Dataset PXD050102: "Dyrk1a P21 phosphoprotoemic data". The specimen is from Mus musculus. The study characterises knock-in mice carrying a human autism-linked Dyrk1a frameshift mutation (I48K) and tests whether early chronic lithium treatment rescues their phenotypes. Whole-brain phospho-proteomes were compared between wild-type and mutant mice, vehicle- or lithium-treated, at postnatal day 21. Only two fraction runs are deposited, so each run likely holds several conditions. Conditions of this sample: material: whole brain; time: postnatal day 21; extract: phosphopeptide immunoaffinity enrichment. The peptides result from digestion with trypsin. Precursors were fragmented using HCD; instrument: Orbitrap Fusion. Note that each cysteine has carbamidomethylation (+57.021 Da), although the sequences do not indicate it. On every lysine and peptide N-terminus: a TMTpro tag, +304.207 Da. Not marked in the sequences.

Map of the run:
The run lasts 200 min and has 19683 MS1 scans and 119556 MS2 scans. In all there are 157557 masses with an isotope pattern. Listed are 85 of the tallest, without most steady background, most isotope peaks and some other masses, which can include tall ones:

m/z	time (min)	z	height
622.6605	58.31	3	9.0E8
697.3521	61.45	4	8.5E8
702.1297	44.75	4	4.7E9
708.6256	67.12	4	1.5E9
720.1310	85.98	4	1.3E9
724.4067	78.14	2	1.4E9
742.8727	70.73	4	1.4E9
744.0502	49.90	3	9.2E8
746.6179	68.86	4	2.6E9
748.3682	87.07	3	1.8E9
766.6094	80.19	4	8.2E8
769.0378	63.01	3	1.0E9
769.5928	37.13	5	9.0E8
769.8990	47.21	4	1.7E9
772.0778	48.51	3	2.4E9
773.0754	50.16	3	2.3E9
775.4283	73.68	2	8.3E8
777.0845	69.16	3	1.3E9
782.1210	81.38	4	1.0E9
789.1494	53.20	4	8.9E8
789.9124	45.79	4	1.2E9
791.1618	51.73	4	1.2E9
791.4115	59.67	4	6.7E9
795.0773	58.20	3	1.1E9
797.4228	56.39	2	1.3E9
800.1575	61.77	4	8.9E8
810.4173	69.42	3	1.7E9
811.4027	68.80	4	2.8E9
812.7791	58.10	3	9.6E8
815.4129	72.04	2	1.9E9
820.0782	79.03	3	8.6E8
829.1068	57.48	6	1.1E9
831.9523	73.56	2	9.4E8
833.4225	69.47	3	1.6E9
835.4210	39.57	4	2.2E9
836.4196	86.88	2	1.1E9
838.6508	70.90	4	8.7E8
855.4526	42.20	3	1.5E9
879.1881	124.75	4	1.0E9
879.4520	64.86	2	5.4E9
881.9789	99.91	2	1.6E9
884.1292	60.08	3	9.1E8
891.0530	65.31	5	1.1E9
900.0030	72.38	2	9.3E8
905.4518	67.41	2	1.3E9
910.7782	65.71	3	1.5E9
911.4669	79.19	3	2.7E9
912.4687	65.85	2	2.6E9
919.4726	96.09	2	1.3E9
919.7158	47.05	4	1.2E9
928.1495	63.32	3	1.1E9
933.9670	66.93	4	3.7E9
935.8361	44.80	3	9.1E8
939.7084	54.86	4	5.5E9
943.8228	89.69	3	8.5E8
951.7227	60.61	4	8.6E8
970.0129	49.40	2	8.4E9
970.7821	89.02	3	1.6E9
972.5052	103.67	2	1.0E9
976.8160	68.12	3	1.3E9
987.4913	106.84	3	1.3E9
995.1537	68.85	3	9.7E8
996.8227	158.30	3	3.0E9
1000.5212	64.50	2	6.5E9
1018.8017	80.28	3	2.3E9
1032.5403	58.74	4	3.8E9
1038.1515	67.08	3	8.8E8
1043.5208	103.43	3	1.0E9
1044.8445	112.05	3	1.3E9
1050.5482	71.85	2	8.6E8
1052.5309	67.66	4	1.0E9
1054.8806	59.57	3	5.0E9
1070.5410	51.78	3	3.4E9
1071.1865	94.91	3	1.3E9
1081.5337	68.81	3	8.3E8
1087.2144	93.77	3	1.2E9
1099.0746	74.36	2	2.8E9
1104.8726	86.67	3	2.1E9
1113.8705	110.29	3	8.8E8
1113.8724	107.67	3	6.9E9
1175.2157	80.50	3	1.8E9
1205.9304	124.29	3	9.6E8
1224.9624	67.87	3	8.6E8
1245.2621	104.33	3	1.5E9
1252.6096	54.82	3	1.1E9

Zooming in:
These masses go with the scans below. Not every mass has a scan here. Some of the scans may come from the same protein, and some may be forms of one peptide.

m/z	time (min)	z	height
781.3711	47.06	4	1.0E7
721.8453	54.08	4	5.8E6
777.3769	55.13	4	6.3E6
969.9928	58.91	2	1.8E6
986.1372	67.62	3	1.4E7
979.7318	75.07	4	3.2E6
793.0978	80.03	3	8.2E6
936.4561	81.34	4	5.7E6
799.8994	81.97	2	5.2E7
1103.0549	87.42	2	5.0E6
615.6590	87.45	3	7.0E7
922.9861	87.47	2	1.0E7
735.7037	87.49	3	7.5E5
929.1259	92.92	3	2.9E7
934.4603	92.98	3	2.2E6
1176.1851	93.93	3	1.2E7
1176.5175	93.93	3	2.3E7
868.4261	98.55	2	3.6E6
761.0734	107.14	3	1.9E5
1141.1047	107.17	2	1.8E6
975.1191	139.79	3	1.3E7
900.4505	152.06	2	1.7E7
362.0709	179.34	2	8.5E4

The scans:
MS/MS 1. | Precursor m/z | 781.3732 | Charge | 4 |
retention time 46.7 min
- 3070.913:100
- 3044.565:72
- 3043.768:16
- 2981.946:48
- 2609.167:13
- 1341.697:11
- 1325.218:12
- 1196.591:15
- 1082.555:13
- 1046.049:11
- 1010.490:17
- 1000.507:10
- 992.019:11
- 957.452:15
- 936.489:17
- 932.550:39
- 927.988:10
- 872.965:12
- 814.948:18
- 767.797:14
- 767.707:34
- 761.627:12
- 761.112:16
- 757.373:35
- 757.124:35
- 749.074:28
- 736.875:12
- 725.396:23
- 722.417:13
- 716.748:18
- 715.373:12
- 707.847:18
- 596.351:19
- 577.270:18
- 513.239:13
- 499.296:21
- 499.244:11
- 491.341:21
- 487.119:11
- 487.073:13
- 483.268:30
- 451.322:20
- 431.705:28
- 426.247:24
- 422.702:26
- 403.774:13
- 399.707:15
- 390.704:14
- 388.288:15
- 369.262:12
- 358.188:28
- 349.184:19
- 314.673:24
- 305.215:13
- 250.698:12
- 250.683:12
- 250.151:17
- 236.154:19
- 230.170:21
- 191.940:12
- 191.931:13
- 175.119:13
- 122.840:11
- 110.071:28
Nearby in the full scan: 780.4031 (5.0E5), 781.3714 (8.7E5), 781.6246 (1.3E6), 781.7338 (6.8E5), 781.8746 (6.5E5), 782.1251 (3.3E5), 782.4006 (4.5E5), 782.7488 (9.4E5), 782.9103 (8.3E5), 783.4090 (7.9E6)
Peaks accounted for: 110.071 (immonium H), 175.119 (y1), 250.151 (b2^2), 305.215 (whole tag), 314.673 (b3^2), 349.184 (b4-18^2), 358.188 (b4^2), 422.702 (b5-18^2), 426.247 (y4), 431.705 (b5^2), 483.268 (y5), 499.296 (b2), 513.239 (b6^2), 577.270 (b7^2), 596.351 (y6), 715.373 (b4), 725.396 (y7), 814.948 (y13-98^2), 1010.490 (y10-98), 1196.591 (y12-98)
Candidates, best first:
1) GHESM(ox)YQQNKSVS(ph)TDELGPPGR as its M+1 isotope	0.40
2) GHESM(ox)YQQNKSVST(ph)DELGPPGR as its M+1 isotope	0.30
3) GHESM(ox)YQQN(deam)KS(ph)VSTDELGPPGR	0.20

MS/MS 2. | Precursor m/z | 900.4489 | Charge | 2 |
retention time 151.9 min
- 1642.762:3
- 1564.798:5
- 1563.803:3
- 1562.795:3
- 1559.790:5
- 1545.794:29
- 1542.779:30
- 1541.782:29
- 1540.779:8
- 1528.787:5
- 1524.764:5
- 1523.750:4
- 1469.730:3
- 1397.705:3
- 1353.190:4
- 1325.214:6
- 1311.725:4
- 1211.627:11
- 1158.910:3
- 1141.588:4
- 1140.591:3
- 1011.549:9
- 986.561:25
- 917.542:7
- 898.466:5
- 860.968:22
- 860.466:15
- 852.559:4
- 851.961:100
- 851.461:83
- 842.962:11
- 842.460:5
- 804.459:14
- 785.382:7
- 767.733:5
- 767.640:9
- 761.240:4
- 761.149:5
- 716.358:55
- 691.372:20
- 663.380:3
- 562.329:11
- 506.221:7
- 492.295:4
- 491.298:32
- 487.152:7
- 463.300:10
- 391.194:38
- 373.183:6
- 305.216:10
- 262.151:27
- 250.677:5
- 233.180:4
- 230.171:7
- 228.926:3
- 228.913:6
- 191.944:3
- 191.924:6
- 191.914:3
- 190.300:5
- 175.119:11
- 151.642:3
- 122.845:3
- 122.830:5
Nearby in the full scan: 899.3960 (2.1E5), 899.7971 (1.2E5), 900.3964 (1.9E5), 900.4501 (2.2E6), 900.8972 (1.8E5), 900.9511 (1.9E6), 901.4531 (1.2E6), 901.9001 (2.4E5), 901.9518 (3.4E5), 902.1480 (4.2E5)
Peaks accounted for: 175.119 (y1), 262.151 (y2), 305.216 (whole tag), 373.183 (y3-18), 391.194 (y3), 463.300 (a1), 491.298 (b1), 506.221 (y4), 562.329 (b2), 663.380 (a3), 691.372 (b3), 716.358 (y6), 785.382 (y7-98), 804.459 (b4), 851.461 (precursor-98^2), 851.961 (precursor-98^2 iso1), 898.466 (y8-98), 917.542 (b5), 986.561 (b6-98), 1011.549 (y9-98), 1140.591 (y10-98), 1141.588 (y10-98 iso1), 1211.627 (y11-98), 1311.725 (b9-98)
Candidates, best first:
1) WAELLS(ph)PLDESR	0.99

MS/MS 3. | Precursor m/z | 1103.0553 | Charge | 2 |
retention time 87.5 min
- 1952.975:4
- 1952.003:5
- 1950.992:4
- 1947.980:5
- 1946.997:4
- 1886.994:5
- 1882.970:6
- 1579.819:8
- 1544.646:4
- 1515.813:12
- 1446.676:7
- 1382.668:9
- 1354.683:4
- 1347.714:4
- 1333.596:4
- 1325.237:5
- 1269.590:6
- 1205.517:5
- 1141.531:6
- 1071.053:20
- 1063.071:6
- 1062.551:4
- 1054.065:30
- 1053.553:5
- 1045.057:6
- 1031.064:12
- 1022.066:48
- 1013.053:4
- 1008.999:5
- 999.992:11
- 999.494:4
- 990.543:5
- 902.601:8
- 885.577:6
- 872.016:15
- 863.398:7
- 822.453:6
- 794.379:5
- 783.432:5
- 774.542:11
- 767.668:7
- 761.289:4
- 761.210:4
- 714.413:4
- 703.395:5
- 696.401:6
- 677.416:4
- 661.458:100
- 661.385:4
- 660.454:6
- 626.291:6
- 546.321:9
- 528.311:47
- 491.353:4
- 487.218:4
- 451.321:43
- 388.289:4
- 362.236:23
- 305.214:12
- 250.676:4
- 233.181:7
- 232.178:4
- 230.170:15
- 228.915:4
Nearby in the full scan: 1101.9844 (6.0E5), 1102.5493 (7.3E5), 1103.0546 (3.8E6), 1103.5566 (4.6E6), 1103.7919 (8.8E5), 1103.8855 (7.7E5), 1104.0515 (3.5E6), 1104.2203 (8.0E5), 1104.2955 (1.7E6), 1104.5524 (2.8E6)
Peaks accounted for: 305.214 (whole tag), 362.236 (b1), 451.321 (y1), 528.311 (b3-98), 626.291 (b3), 661.458 (y3), 696.401 (b5-98), 774.542 (y4), 783.432 (b6-98), 794.379 (b5), 863.398 (b6-18), 885.577 (y5-17), 902.601 (y5), 1054.065 (precursor-98^2), 1071.053 (precursor-64^2), 1205.517 (b9-98), 1333.596 (b10-98), 1446.676 (b11-98), 1515.813 (y11-64), 1544.646 (b11), 1579.819 (y11)
Candidates, best first:
1) GPS(ph)PASCM(ox)DQLPIK	0.99

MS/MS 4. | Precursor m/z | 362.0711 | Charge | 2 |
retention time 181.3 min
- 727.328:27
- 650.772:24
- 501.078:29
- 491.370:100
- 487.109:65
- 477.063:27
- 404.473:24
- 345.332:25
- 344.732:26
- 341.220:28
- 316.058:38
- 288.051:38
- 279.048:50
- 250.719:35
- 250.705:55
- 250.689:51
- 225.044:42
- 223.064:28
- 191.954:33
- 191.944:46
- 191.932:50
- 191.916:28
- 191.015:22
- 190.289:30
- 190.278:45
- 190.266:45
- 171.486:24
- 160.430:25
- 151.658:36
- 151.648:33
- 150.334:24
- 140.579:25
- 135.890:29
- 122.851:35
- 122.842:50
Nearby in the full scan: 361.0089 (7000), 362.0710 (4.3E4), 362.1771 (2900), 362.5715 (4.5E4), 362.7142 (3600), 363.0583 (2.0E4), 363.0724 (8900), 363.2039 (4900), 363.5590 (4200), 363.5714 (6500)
Peaks accounted for: -
Candidates, best first: unknown

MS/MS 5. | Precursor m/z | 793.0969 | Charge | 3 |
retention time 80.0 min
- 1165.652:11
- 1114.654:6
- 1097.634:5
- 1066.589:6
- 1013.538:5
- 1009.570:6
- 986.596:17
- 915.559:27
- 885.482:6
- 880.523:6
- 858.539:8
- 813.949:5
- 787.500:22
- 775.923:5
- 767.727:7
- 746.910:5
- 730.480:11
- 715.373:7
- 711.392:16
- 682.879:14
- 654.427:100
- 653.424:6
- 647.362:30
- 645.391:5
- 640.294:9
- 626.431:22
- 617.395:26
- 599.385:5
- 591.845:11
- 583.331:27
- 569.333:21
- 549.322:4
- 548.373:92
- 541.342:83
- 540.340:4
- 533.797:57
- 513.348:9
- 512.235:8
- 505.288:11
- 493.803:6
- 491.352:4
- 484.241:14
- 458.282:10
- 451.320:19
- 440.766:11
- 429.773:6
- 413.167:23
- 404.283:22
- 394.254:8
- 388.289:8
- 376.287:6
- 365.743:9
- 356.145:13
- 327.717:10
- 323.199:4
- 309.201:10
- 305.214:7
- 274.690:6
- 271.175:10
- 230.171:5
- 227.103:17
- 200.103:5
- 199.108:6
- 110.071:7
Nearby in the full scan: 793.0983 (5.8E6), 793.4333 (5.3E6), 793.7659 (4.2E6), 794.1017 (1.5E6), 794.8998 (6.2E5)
Peaks accounted for: 110.071 (immonium H), 199.108 (internal PE-28), 200.103 (internal QA), 227.103 (internal PE), 271.175 (b2^2), 274.690 (y2^2), 305.214 (whole tag), 309.201 (y3-98^2), 327.717 (b3^2), 356.145 (internal PEE), 365.743 (y4-98^2), 376.287 (a1), 394.254 (y5-98^2), 404.283 (b1), 413.167 (internal PEEG), 429.773 (y6-98^2), 440.766 (b5^2), 451.320 (y1), 458.282 (y7-98^2), 493.803 (y8-98^2), 505.288 (b6^2), 512.235 (internal PEEGV), 513.348 (a2), 533.797 (b7^2), 541.342 (b2), 548.373 (y2), 583.331 (b8^2), 617.395 (y3-98), 626.431 (a3), 640.294 (internal PEEGVQ), 647.362 (b9^2), 654.427 (b3), 682.879 (b10^2), 711.392 (b11^2), 715.373 (y3), 730.480 (y4-98), 746.910 (b12^2), 787.500 (y5-98), 858.539 (y6-98), 880.523 (b5), 885.482 (y5), 915.559 (y7-98), 986.596 (y8-98), 1009.570 (b6), 1013.538 (y7), 1066.589 (b7), 1114.654 (y9-98), 1165.652 (b8)
Candidates, best first:
1) VHIPEEGVQAGAGLS(ph)PK	0.99

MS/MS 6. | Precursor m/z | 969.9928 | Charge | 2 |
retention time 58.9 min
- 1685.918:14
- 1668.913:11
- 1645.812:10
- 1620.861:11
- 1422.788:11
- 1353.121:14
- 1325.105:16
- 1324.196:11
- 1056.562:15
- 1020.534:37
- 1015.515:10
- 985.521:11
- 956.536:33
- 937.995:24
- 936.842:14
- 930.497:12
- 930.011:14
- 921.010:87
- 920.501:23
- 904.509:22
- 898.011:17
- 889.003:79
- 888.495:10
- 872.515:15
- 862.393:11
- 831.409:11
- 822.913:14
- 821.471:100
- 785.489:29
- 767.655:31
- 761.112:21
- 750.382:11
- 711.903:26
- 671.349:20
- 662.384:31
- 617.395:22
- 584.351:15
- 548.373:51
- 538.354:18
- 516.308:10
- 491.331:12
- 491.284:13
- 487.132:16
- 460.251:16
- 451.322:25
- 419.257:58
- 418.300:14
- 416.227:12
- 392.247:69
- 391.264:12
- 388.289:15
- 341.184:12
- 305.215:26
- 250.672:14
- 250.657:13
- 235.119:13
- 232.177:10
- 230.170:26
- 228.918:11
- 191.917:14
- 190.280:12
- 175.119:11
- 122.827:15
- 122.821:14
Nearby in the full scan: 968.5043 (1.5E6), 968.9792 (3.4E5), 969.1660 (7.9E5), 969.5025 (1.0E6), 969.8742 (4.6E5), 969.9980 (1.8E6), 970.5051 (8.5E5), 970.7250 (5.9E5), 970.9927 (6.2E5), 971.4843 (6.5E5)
Peaks accounted for: 305.215 (whole tag), 392.247 (b1), 451.322 (y1), 538.354 (y2), 821.471 (y5), 904.509 (y6-98), 921.010 (precursor-98^2), 937.995 (precursor-64^2), 1020.534 (b7-98)
Candidates, best first:
1) SPM(ox)TSLT(ph)PGESK	0.75
2) SPM(ox)T(ph)SLTPGESK	0.05
3) SPM(ox)TS(ph)LTPGESK	0.05
The site of the modification is ambiguous.

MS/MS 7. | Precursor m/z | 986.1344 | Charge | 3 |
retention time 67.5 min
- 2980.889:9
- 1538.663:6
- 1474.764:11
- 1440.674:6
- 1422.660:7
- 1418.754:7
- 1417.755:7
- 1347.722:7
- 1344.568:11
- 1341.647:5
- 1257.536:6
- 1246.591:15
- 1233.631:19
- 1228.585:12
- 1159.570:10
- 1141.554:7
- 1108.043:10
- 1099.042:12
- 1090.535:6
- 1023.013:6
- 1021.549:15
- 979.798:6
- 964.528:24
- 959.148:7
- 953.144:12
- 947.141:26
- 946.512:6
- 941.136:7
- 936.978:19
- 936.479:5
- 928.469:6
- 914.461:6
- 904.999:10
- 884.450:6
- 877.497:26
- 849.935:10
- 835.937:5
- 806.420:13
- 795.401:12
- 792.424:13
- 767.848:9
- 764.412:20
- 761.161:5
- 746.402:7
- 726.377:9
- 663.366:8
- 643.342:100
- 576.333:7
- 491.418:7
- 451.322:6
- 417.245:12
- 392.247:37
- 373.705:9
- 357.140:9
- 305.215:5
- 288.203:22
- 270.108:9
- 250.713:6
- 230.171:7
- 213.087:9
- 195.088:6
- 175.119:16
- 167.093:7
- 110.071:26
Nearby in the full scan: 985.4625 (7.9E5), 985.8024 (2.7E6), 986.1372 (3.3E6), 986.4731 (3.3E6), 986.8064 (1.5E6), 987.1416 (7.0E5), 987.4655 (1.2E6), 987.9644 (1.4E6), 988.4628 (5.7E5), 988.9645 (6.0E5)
Peaks accounted for: 110.071 (immonium H), 167.093 (internal GH-28), 175.119 (y1), 195.088 (internal GH), 213.087 (internal PD), 270.108 (internal GPD), 288.203 (y2), 305.215 (whole tag), 357.140 (internal SGPD), 392.247 (b1), 417.245 (y3), 576.333 (b3), 643.342 (y5), 663.366 (b4), 726.377 (y6-98), 746.402 (b5-18), 764.412 (b5), 806.420 (b14^2), 849.935 (b15^2), 877.497 (b6), 884.450 (b16-18^2), 914.461 (y8-98), 946.512 (b7-18), 953.144 (precursor-98^3), 964.528 (b7), 979.798 (precursor-18^3), 1021.549 (b8), 1023.013 (b19^2), 1108.043 (b21-98^2), 1141.554 (y23-98^2), 1159.570 (y11-98), 1233.631 (b10), 1246.591 (y12-98), 1257.536 (y11), 1344.568 (y12), 1417.755 (b12), 1418.754 (b12 iso1), 1440.674 (y14-98), 1474.764 (b13), 1538.663 (y14)
Candidates, best first:
1) SPSSTLSGPDLAGHSSSATST(ph)PEELR as its M+1 isotope	0.95

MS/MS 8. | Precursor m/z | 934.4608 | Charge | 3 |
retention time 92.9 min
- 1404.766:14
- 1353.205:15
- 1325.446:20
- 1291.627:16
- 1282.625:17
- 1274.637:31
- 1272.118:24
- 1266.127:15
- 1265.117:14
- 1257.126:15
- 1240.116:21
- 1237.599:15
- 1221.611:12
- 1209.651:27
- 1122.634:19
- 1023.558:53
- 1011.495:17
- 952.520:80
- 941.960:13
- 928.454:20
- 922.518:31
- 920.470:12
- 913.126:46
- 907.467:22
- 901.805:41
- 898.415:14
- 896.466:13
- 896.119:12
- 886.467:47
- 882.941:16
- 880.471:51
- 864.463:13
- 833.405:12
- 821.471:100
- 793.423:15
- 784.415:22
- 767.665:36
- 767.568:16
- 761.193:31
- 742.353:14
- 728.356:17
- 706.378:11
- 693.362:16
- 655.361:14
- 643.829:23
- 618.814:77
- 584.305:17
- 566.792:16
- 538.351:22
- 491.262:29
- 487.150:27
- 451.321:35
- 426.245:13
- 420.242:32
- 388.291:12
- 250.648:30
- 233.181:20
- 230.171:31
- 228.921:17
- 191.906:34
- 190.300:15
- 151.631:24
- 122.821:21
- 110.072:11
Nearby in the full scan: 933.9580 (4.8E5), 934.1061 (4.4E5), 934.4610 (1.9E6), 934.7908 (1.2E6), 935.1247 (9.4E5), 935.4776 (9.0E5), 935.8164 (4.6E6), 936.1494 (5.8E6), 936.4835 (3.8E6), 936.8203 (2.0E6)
Peaks accounted for: 420.242 (b1), 451.321 (y1), 538.351 (y2), 584.305 (b7^2), 618.814 (b8-98^2), 821.471 (y5), 898.415 (b5), 901.805 (precursor-98^3), 913.126 (precursor-64^3), 922.518 (y6), 928.454 (precursor-18^3), 941.960 (b14-98^2), 1011.495 (b6), 1122.634 (y8)
Candidates, best first:
1) DYGEELRS(ph)PM(ox)TSLTPGESK	0.98

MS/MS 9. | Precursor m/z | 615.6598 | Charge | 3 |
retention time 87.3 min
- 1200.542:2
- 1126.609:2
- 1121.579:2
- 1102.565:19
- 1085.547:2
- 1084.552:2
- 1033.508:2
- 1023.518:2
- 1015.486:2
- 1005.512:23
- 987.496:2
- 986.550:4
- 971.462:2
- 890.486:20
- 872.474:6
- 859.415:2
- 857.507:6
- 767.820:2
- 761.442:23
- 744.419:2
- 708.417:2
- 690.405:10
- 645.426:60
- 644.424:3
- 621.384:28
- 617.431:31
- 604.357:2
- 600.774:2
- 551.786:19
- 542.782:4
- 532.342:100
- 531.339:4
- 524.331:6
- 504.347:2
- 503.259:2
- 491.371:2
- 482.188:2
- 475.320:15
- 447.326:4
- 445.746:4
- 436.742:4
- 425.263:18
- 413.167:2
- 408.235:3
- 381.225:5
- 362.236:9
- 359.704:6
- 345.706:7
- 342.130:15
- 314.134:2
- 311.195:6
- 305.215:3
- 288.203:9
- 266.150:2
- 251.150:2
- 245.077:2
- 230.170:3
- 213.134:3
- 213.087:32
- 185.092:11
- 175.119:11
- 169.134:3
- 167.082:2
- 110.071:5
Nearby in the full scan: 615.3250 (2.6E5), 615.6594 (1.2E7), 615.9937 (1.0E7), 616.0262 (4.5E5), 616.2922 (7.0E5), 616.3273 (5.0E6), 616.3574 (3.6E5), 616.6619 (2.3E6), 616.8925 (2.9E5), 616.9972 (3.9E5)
Peaks accounted for: 110.071 (immonium H), 175.119 (y1), 185.092 (internal PD-28), 213.087 (internal PD), 213.134 (y3^2), 245.077 (internal DE), 251.150 (internal HL), 288.203 (y2), 305.215 (whole tag), 311.195 (y5^2), 342.130 (internal PDE), 345.706 (y6-98^2), 362.236 (b1), 381.225 (y7-98^2), 408.235 (y3-17), 413.167 (internal PDEA), 425.263 (y3), 445.746 (y8-98^2), 447.326 (a2), 475.320 (b2), 503.259 (y9-98^2), 504.347 (a3), 524.331 (y4), 532.342 (b3), 551.786 (y10-98^2), 600.774 (y10^2), 604.357 (y5-17), 617.431 (a4), 621.384 (y5), 645.426 (b4), 690.405 (y6-98), 761.442 (y7-98), 857.507 (b6), 859.415 (y7), 890.486 (y8-98), 986.550 (b7), 1005.512 (y9-98), 1102.565 (y10-98), 1126.609 (b9-98), 1200.542 (y10)
Candidates, best first:
1) GLGLPDEAS(ph)PVHLR	0.99

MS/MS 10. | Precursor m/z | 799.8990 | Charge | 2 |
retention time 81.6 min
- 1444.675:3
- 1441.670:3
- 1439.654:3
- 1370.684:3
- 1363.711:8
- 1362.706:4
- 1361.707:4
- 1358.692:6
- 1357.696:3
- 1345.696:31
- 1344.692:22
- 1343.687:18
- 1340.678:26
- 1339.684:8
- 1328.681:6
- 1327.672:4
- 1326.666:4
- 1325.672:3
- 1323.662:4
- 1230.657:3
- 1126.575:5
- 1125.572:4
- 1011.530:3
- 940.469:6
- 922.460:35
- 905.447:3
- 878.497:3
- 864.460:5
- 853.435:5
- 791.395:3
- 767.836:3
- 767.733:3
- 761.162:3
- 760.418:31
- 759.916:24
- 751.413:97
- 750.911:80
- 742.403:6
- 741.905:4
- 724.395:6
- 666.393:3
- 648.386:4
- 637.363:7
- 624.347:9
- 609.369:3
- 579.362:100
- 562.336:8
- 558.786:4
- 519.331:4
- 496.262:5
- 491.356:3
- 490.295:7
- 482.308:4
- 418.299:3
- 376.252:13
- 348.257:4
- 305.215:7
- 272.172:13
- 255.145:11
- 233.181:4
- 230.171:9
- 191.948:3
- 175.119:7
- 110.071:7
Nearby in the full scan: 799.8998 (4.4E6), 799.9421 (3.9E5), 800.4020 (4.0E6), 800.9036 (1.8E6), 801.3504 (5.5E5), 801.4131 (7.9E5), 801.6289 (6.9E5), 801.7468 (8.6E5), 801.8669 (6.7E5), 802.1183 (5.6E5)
Peaks accounted for: 175.119 (y1), 255.145 (y2-17), 272.172 (y2), 305.215 (whole tag), 348.257 (a1), 376.252 (b1), 482.308 (y4), 490.295 (b2), 562.336 (y5-17), 579.362 (y5), 609.369 (a3), 637.363 (b3), 648.386 (y6-98), 724.395 (b4), 750.911 (precursor-98^2), 751.413 (precursor-98^2 iso1), 853.435 (b5), 864.460 (y8-98), 922.460 (b6-98), 1011.530 (y9-98), 1125.572 (y10-98), 1126.575 (y10-98 iso1)
Candidates, best first:
1) ANFSES(ph)PPLPR	0.99

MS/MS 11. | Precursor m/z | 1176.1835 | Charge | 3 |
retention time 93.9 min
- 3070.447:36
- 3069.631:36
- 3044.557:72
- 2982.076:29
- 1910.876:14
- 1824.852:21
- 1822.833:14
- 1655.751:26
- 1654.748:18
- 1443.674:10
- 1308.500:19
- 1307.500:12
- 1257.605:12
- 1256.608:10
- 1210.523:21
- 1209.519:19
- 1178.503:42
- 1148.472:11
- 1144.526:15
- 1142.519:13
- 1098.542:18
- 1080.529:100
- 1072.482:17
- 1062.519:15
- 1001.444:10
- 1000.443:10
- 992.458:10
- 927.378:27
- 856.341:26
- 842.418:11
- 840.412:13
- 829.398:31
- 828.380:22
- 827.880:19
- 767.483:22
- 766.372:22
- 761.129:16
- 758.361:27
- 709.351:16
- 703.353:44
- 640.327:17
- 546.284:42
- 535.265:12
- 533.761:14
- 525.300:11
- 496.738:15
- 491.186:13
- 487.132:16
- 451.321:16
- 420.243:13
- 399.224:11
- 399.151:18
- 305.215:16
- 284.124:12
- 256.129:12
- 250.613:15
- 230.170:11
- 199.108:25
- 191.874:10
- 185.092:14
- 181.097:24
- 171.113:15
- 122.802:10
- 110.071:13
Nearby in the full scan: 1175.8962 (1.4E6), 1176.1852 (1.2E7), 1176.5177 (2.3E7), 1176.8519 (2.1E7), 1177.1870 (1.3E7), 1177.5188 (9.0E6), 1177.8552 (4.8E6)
Peaks accounted for: 110.071 (immonium H), 305.215 (whole tag), 525.300 (b2), 535.265 (y4), 640.327 (b3), 703.353 (y6), 709.351 (b4-98), 766.372 (b5-98), 840.412 (y7), 992.458 (b7-98), 1000.443 (y8), 1001.444 (y8 iso1), 1142.519 (y10), 1209.519 (b9-98), 1210.523 (b9-98 iso1), 1307.500 (b9), 1308.500 (b9 iso1)
Candidates, best first:
1) GYDS(ph)GPEGCPTISPAPDADLAACHPASWSR	0.90

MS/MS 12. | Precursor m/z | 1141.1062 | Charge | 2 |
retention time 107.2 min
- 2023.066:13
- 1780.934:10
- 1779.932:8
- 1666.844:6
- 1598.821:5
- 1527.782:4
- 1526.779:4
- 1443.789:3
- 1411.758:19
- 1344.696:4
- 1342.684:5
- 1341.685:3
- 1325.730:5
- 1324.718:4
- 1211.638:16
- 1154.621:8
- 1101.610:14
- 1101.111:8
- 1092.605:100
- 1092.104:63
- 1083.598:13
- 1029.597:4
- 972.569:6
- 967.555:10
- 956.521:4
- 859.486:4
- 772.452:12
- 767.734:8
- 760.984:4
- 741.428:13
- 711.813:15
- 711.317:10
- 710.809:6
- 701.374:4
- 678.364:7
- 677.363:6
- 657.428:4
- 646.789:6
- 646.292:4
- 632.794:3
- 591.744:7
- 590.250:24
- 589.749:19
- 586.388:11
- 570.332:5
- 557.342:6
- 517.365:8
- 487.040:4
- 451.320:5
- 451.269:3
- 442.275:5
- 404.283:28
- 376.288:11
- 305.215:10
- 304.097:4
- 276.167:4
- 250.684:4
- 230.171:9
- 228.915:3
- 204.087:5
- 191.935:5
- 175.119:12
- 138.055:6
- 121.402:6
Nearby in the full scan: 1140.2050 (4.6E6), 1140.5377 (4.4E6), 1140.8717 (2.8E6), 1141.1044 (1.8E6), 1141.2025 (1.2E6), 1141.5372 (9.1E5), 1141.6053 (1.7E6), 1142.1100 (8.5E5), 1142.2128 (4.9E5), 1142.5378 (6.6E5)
Peaks accounted for: 175.119 (y1), 276.167 (y2), 305.215 (whole tag), 376.288 (a1), 404.283 (b1), 442.275 (y4-18), 517.365 (b2), 557.342 (y5), 586.388 (b3-98), 657.428 (b4-98), 741.428 (y7), 772.452 (b5-98), 859.486 (b6-98), 956.521 (y10), 972.569 (b7-98), 1029.597 (b8-98), 1092.104 (precursor-98^2), 1092.605 (precursor-98^2 iso1), 1154.621 (y12), 1211.638 (y13), 1324.718 (y14), 1325.730 (y14 iso1), 1411.758 (y15), 1526.779 (y16), 1527.782 (y16 iso1), 1666.844 (y18-98), 1779.932 (y19-98), 1780.934 (y19-98 iso1)
Candidates, best first:
1) VLS(ph)ADSLGPTSGAPSPAITR	0.90

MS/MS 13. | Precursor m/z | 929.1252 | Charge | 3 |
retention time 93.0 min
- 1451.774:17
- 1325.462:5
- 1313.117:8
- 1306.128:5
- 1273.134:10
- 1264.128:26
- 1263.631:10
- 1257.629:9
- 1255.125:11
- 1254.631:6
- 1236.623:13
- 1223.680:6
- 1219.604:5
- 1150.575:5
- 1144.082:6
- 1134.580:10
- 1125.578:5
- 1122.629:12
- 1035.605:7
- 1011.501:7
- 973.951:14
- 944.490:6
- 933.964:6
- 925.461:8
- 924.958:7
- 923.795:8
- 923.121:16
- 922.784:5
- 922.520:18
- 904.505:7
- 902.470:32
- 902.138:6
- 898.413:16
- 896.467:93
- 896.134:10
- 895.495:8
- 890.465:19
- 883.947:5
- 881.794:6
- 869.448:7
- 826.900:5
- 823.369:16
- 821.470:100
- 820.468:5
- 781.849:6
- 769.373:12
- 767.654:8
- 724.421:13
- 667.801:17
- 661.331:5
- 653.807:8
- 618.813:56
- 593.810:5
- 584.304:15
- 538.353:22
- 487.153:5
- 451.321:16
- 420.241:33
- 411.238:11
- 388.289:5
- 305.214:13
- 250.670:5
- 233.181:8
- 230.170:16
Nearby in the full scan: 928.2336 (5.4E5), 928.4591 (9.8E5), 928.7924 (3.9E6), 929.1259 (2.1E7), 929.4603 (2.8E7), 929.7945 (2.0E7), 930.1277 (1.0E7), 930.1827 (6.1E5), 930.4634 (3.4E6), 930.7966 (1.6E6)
Compared with scan 8, the neutral mass is about 16.01 Da lighter. The peaks in common include scan 8's b5, b6, b7^2, y1, y2, y5, y6 and y8.
Peaks accounted for: 305.214 (whole tag), 411.238 (y5^2), 420.241 (b1), 451.321 (y1), 538.353 (y2), 584.304 (b7^2), 618.813 (b8-98^2), 667.801 (b8^2), 724.421 (y4), 769.373 (b4), 781.849 (b10^2), 821.470 (y5), 823.369 (b11-18^2), 826.900 (b12-98^2), 895.495 (y14-98^2), 896.467 (precursor-98^3), 898.413 (b5), 904.505 (y6-18), 922.520 (y6), 923.121 (precursor-18^3), 933.964 (b14-98^2), 944.490 (y14^2), 973.951 (b14-18^2), 1011.501 (b6), 1035.605 (y7), 1122.629 (y8), 1134.580 (y18-98^2), 1150.575 (b7-17), 1223.680 (y9), 1236.623 (b8-98), 1451.774 (y11)
Candidates, best first:
1) DYGEELRS(ph)PMTSLTPGESK	0.99

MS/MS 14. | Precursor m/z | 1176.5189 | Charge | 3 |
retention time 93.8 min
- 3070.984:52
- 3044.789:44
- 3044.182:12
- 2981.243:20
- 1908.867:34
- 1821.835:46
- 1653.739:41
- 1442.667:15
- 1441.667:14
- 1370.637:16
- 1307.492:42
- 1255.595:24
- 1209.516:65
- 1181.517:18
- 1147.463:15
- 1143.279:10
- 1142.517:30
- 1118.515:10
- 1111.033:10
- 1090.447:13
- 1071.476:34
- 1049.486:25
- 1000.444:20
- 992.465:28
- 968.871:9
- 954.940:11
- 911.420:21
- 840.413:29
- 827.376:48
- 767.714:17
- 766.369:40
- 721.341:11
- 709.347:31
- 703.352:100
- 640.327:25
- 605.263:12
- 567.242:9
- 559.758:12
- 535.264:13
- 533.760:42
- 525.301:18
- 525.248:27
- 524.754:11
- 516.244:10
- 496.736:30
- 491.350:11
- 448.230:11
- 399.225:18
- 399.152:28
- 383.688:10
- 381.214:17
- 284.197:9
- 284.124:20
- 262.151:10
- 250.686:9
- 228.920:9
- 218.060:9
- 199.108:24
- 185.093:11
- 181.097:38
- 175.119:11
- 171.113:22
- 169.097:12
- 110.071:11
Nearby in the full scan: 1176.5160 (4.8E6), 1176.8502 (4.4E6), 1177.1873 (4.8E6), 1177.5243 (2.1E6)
Peaks accounted for: 110.071 (immonium H), 169.097 (internal PA), 171.113 (internal PT-28), 175.119 (y1), 181.097 (internal PT-18), 185.093 (internal SP), 199.108 (internal PT), 218.060 (internal GC), 262.151 (y2), 284.124 (internal GPE), 399.152 (internal PDAD), 399.225 (internal PTIS), 448.230 (y3), 525.301 (b2), 535.264 (y4), 567.242 (internal PAPDAD), 640.327 (b3), 703.352 (y6), 709.347 (b4-98), 721.341 (y13^2), 766.369 (b5-98), 827.376 (y15^2), 840.413 (y7), 911.420 (y17^2), 954.940 (y18^2), 992.465 (b7-98), 1000.444 (y8), 1049.486 (b8-98), 1071.476 (y9), 1090.447 (b7), 1142.517 (y10), 1147.463 (b8), 1209.516 (b9-98), 1255.595 (y11), 1307.492 (b9), 1370.637 (y12), 1441.667 (y13), 1442.667 (y13 iso1), 1653.739 (y15), 1821.835 (y17), 1908.867 (y18)
Candidates, best first:
1) GYDS(ph)GPEGCPTISPAPDADLAACHPASWSR as its M+1 isotope	0.99

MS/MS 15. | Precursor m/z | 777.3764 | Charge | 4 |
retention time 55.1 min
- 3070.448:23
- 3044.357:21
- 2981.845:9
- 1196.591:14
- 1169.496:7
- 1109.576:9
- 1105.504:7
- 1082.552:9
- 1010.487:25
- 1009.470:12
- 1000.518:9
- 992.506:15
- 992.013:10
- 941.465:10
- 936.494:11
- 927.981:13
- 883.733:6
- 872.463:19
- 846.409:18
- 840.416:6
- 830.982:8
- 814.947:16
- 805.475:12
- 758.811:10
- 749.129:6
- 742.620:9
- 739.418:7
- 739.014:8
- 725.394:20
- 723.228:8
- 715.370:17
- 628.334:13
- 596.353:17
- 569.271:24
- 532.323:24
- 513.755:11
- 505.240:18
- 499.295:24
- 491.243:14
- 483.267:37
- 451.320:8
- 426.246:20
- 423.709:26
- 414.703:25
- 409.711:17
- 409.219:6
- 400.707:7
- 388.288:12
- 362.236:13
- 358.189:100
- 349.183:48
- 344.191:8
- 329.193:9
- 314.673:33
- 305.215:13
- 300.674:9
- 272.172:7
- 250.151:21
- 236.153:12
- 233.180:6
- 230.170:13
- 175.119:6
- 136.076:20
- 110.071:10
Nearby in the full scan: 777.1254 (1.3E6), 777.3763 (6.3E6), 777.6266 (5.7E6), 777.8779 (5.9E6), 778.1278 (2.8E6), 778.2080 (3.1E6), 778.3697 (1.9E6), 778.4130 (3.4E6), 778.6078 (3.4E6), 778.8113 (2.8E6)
Peaks accounted for: 110.071 (immonium H), 136.076 (immonium Y), 175.119 (y1), 250.151 (b2^2), 305.215 (whole tag), 314.673 (b3^2), 329.193 (y3), 349.183 (b4-18^2), 358.189 (b4^2), 362.236 (b1), 409.219 (y4-17), 414.703 (b5-18^2), 423.709 (b5^2), 426.246 (y4), 483.267 (y5), 499.295 (b2), 505.240 (b6^2), 569.271 (b7^2), 596.353 (y6), 628.334 (b3), 715.370 (b4), 725.394 (y7), 814.947 (y13-98^2), 840.416 (y8), 846.409 (b5), 872.463 (y14-98^2), 936.494 (y15-98^2), 941.465 (y9), 1000.518 (y16-98^2), 1009.470 (b6), 1010.487 (y10-98), 1196.591 (y12-98)
Candidates, best first:
1) GHESMYQQN(deam)KSVS(ph)TDELGPPGR	0.90

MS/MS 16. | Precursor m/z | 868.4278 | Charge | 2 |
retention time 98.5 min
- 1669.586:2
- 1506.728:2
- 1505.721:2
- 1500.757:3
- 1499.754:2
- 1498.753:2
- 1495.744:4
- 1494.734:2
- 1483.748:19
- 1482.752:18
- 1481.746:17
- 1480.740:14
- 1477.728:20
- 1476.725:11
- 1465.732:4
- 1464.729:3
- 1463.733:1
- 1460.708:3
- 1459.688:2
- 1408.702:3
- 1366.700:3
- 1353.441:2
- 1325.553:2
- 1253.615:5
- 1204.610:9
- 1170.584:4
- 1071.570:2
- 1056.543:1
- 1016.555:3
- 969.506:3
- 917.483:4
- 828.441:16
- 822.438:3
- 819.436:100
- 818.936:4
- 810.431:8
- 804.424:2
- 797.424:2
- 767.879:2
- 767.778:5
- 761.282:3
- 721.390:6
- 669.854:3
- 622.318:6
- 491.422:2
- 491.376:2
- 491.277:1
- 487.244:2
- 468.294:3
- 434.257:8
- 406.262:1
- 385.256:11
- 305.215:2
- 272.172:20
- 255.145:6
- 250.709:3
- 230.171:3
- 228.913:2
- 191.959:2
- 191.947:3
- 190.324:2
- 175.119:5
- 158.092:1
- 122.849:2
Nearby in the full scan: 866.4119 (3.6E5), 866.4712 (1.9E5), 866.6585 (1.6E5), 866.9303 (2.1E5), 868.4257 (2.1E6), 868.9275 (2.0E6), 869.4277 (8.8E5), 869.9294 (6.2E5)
Peaks accounted for: 158.092 (y1-17), 175.119 (y1), 255.145 (y2-17), 272.172 (y2), 305.215 (whole tag), 385.256 (y3), 406.262 (a1), 434.257 (b1), 468.294 (y4-98), 491.277 (b2), 622.318 (b3), 721.390 (b4), 804.424 (b5-18), 819.436 (precursor-98^2), 822.438 (b5), 917.483 (y8-98), 969.506 (b6), 1016.555 (y9-98), 1056.543 (b7), 1170.584 (b8), 1204.610 (y11-98), 1253.615 (b9-98), 1366.700 (b10-98), 1463.733 (b11-98)
Candidates, best first:
1) EGMVTFSNT(ph)LPR	0.98

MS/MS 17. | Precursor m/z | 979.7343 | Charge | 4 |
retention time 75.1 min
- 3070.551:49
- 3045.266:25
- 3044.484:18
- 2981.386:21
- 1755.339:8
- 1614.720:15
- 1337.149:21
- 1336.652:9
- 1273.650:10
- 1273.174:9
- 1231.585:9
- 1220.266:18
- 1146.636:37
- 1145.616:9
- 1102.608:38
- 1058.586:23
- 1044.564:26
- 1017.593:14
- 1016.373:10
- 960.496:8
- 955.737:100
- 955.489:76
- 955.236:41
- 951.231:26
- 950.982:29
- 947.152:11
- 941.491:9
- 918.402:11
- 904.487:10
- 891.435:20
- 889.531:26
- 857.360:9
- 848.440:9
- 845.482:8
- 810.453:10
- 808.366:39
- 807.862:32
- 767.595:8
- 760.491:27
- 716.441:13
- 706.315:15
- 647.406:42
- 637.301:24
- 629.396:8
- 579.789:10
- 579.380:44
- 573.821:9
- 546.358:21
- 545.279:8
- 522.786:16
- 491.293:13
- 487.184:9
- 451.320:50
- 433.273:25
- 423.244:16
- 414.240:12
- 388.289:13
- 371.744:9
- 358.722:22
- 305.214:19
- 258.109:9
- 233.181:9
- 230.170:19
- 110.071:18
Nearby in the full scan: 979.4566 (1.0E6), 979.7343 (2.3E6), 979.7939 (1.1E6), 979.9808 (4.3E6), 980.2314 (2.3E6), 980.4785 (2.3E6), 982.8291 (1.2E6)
Peaks accounted for: 110.071 (immonium H), 258.109 (internal EQ), 305.214 (whole tag), 358.722 (y3^2), 414.240 (y4-18^2), 423.244 (y4^2), 433.273 (b1), 451.320 (y1), 545.279 (y6^2), 546.358 (b2), 579.380 (y2), 579.789 (y7-98^2), 629.396 (b3-18), 637.301 (y8-98^2), 647.406 (b3), 716.441 (y3), 760.491 (b4), 807.862 (y11-98^2), 808.366 (y11-98^2 iso1), 845.482 (y4), 889.531 (b5), 955.236 (precursor-98^4), 955.489 (precursor-98^4 iso1), 955.737 (precursor-98^4 iso2), 1017.593 (b6), 1102.608 (b14^2), 1146.636 (b7), 1231.585 (y16-98^2), 1273.174 (b17^2), 1336.652 (y18-98^2), 1337.149 (y18-98^2 iso1), 1614.720 (y11-98)
Candidates, best first:
1) QITIEQEPLGNKEDPEDDS(ph)EDEHQK	0.99

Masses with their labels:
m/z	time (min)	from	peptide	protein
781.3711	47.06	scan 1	GHESM(ox)YQQNKSVS(ph)TDELGPPGR as its M+1 isotope (modification uncertain)	Plppr3
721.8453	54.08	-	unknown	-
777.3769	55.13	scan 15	GHESMYQQN(deam)KSVS(ph)TDELGPPGR	Plppr3
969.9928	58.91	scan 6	SPM(ox)TSLT(ph)PGESK (site uncertain)	Syt11
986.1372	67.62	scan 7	SPSSTLSGPDLAGHSSSATST(ph)PEELR as its M+1 isotope	Prr36
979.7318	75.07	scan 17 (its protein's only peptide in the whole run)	QITIEQEPLGNKEDPEDDS(ph)EDEHQK	Slc28a3 (rests on one peptide)
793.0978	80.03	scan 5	VHIPEEGVQAGAGLS(ph)PK	Plppr3
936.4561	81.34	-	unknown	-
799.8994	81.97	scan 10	ANFSES(ph)PPLPR	Prr36
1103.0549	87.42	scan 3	GPS(ph)PASCM(ox)DQLPIK	Syt11
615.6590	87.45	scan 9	GLGLPDEAS(ph)PVHLR	Plppr3
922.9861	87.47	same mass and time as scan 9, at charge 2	GLGLPDEAS(ph)PVHLR	Plppr3
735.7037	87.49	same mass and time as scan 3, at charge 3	GPS(ph)PASCM(ox)DQLPIK	Syt11
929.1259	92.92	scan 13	DYGEELRS(ph)PMTSLTPGESK	Syt11
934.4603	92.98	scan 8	DYGEELRS(ph)PM(ox)TSLTPGESK	Syt11
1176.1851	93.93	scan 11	GYDS(ph)GPEGCPTISPAPDADLAACHPASWSR	Prr36
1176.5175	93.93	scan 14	GYDS(ph)GPEGCPTISPAPDADLAACHPASWSR as its M+1 isotope	Prr36
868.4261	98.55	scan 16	EGMVTFSNT(ph)LPR	Plppr3
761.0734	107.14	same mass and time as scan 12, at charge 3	VLS(ph)ADSLGPTSGAPSPAITR	Prr36
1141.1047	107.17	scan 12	VLS(ph)ADSLGPTSGAPSPAITR	Prr36
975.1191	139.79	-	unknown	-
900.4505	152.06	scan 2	WAELLS(ph)PLDESR	Prr36
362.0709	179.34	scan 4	unknown	-

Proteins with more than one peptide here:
- Scans 1, 5, 9, 15 and 16: 4 peptides of Phospholipid phosphatase-related protein type 3 (Plppr3, Q7TPB0). These scans cover residues 308-329, 366-377, 418-431 and 491-507 of its 716 residues.
- Scans 2, 7, 10, 11, 12 and 14: 5 peptides of Proline rich 36 (Prr36, E9PV26). These scans cover residues 195-214, 514-524, 859-914 and 1057-1068 of its 1098 residues.
- Scans 3, 6, 8 and 13: 3 peptides of Synaptotagmin-11 (Syt11, Q9R0N3). These scans cover residues 111-124 and 126-144 of its 430 residues.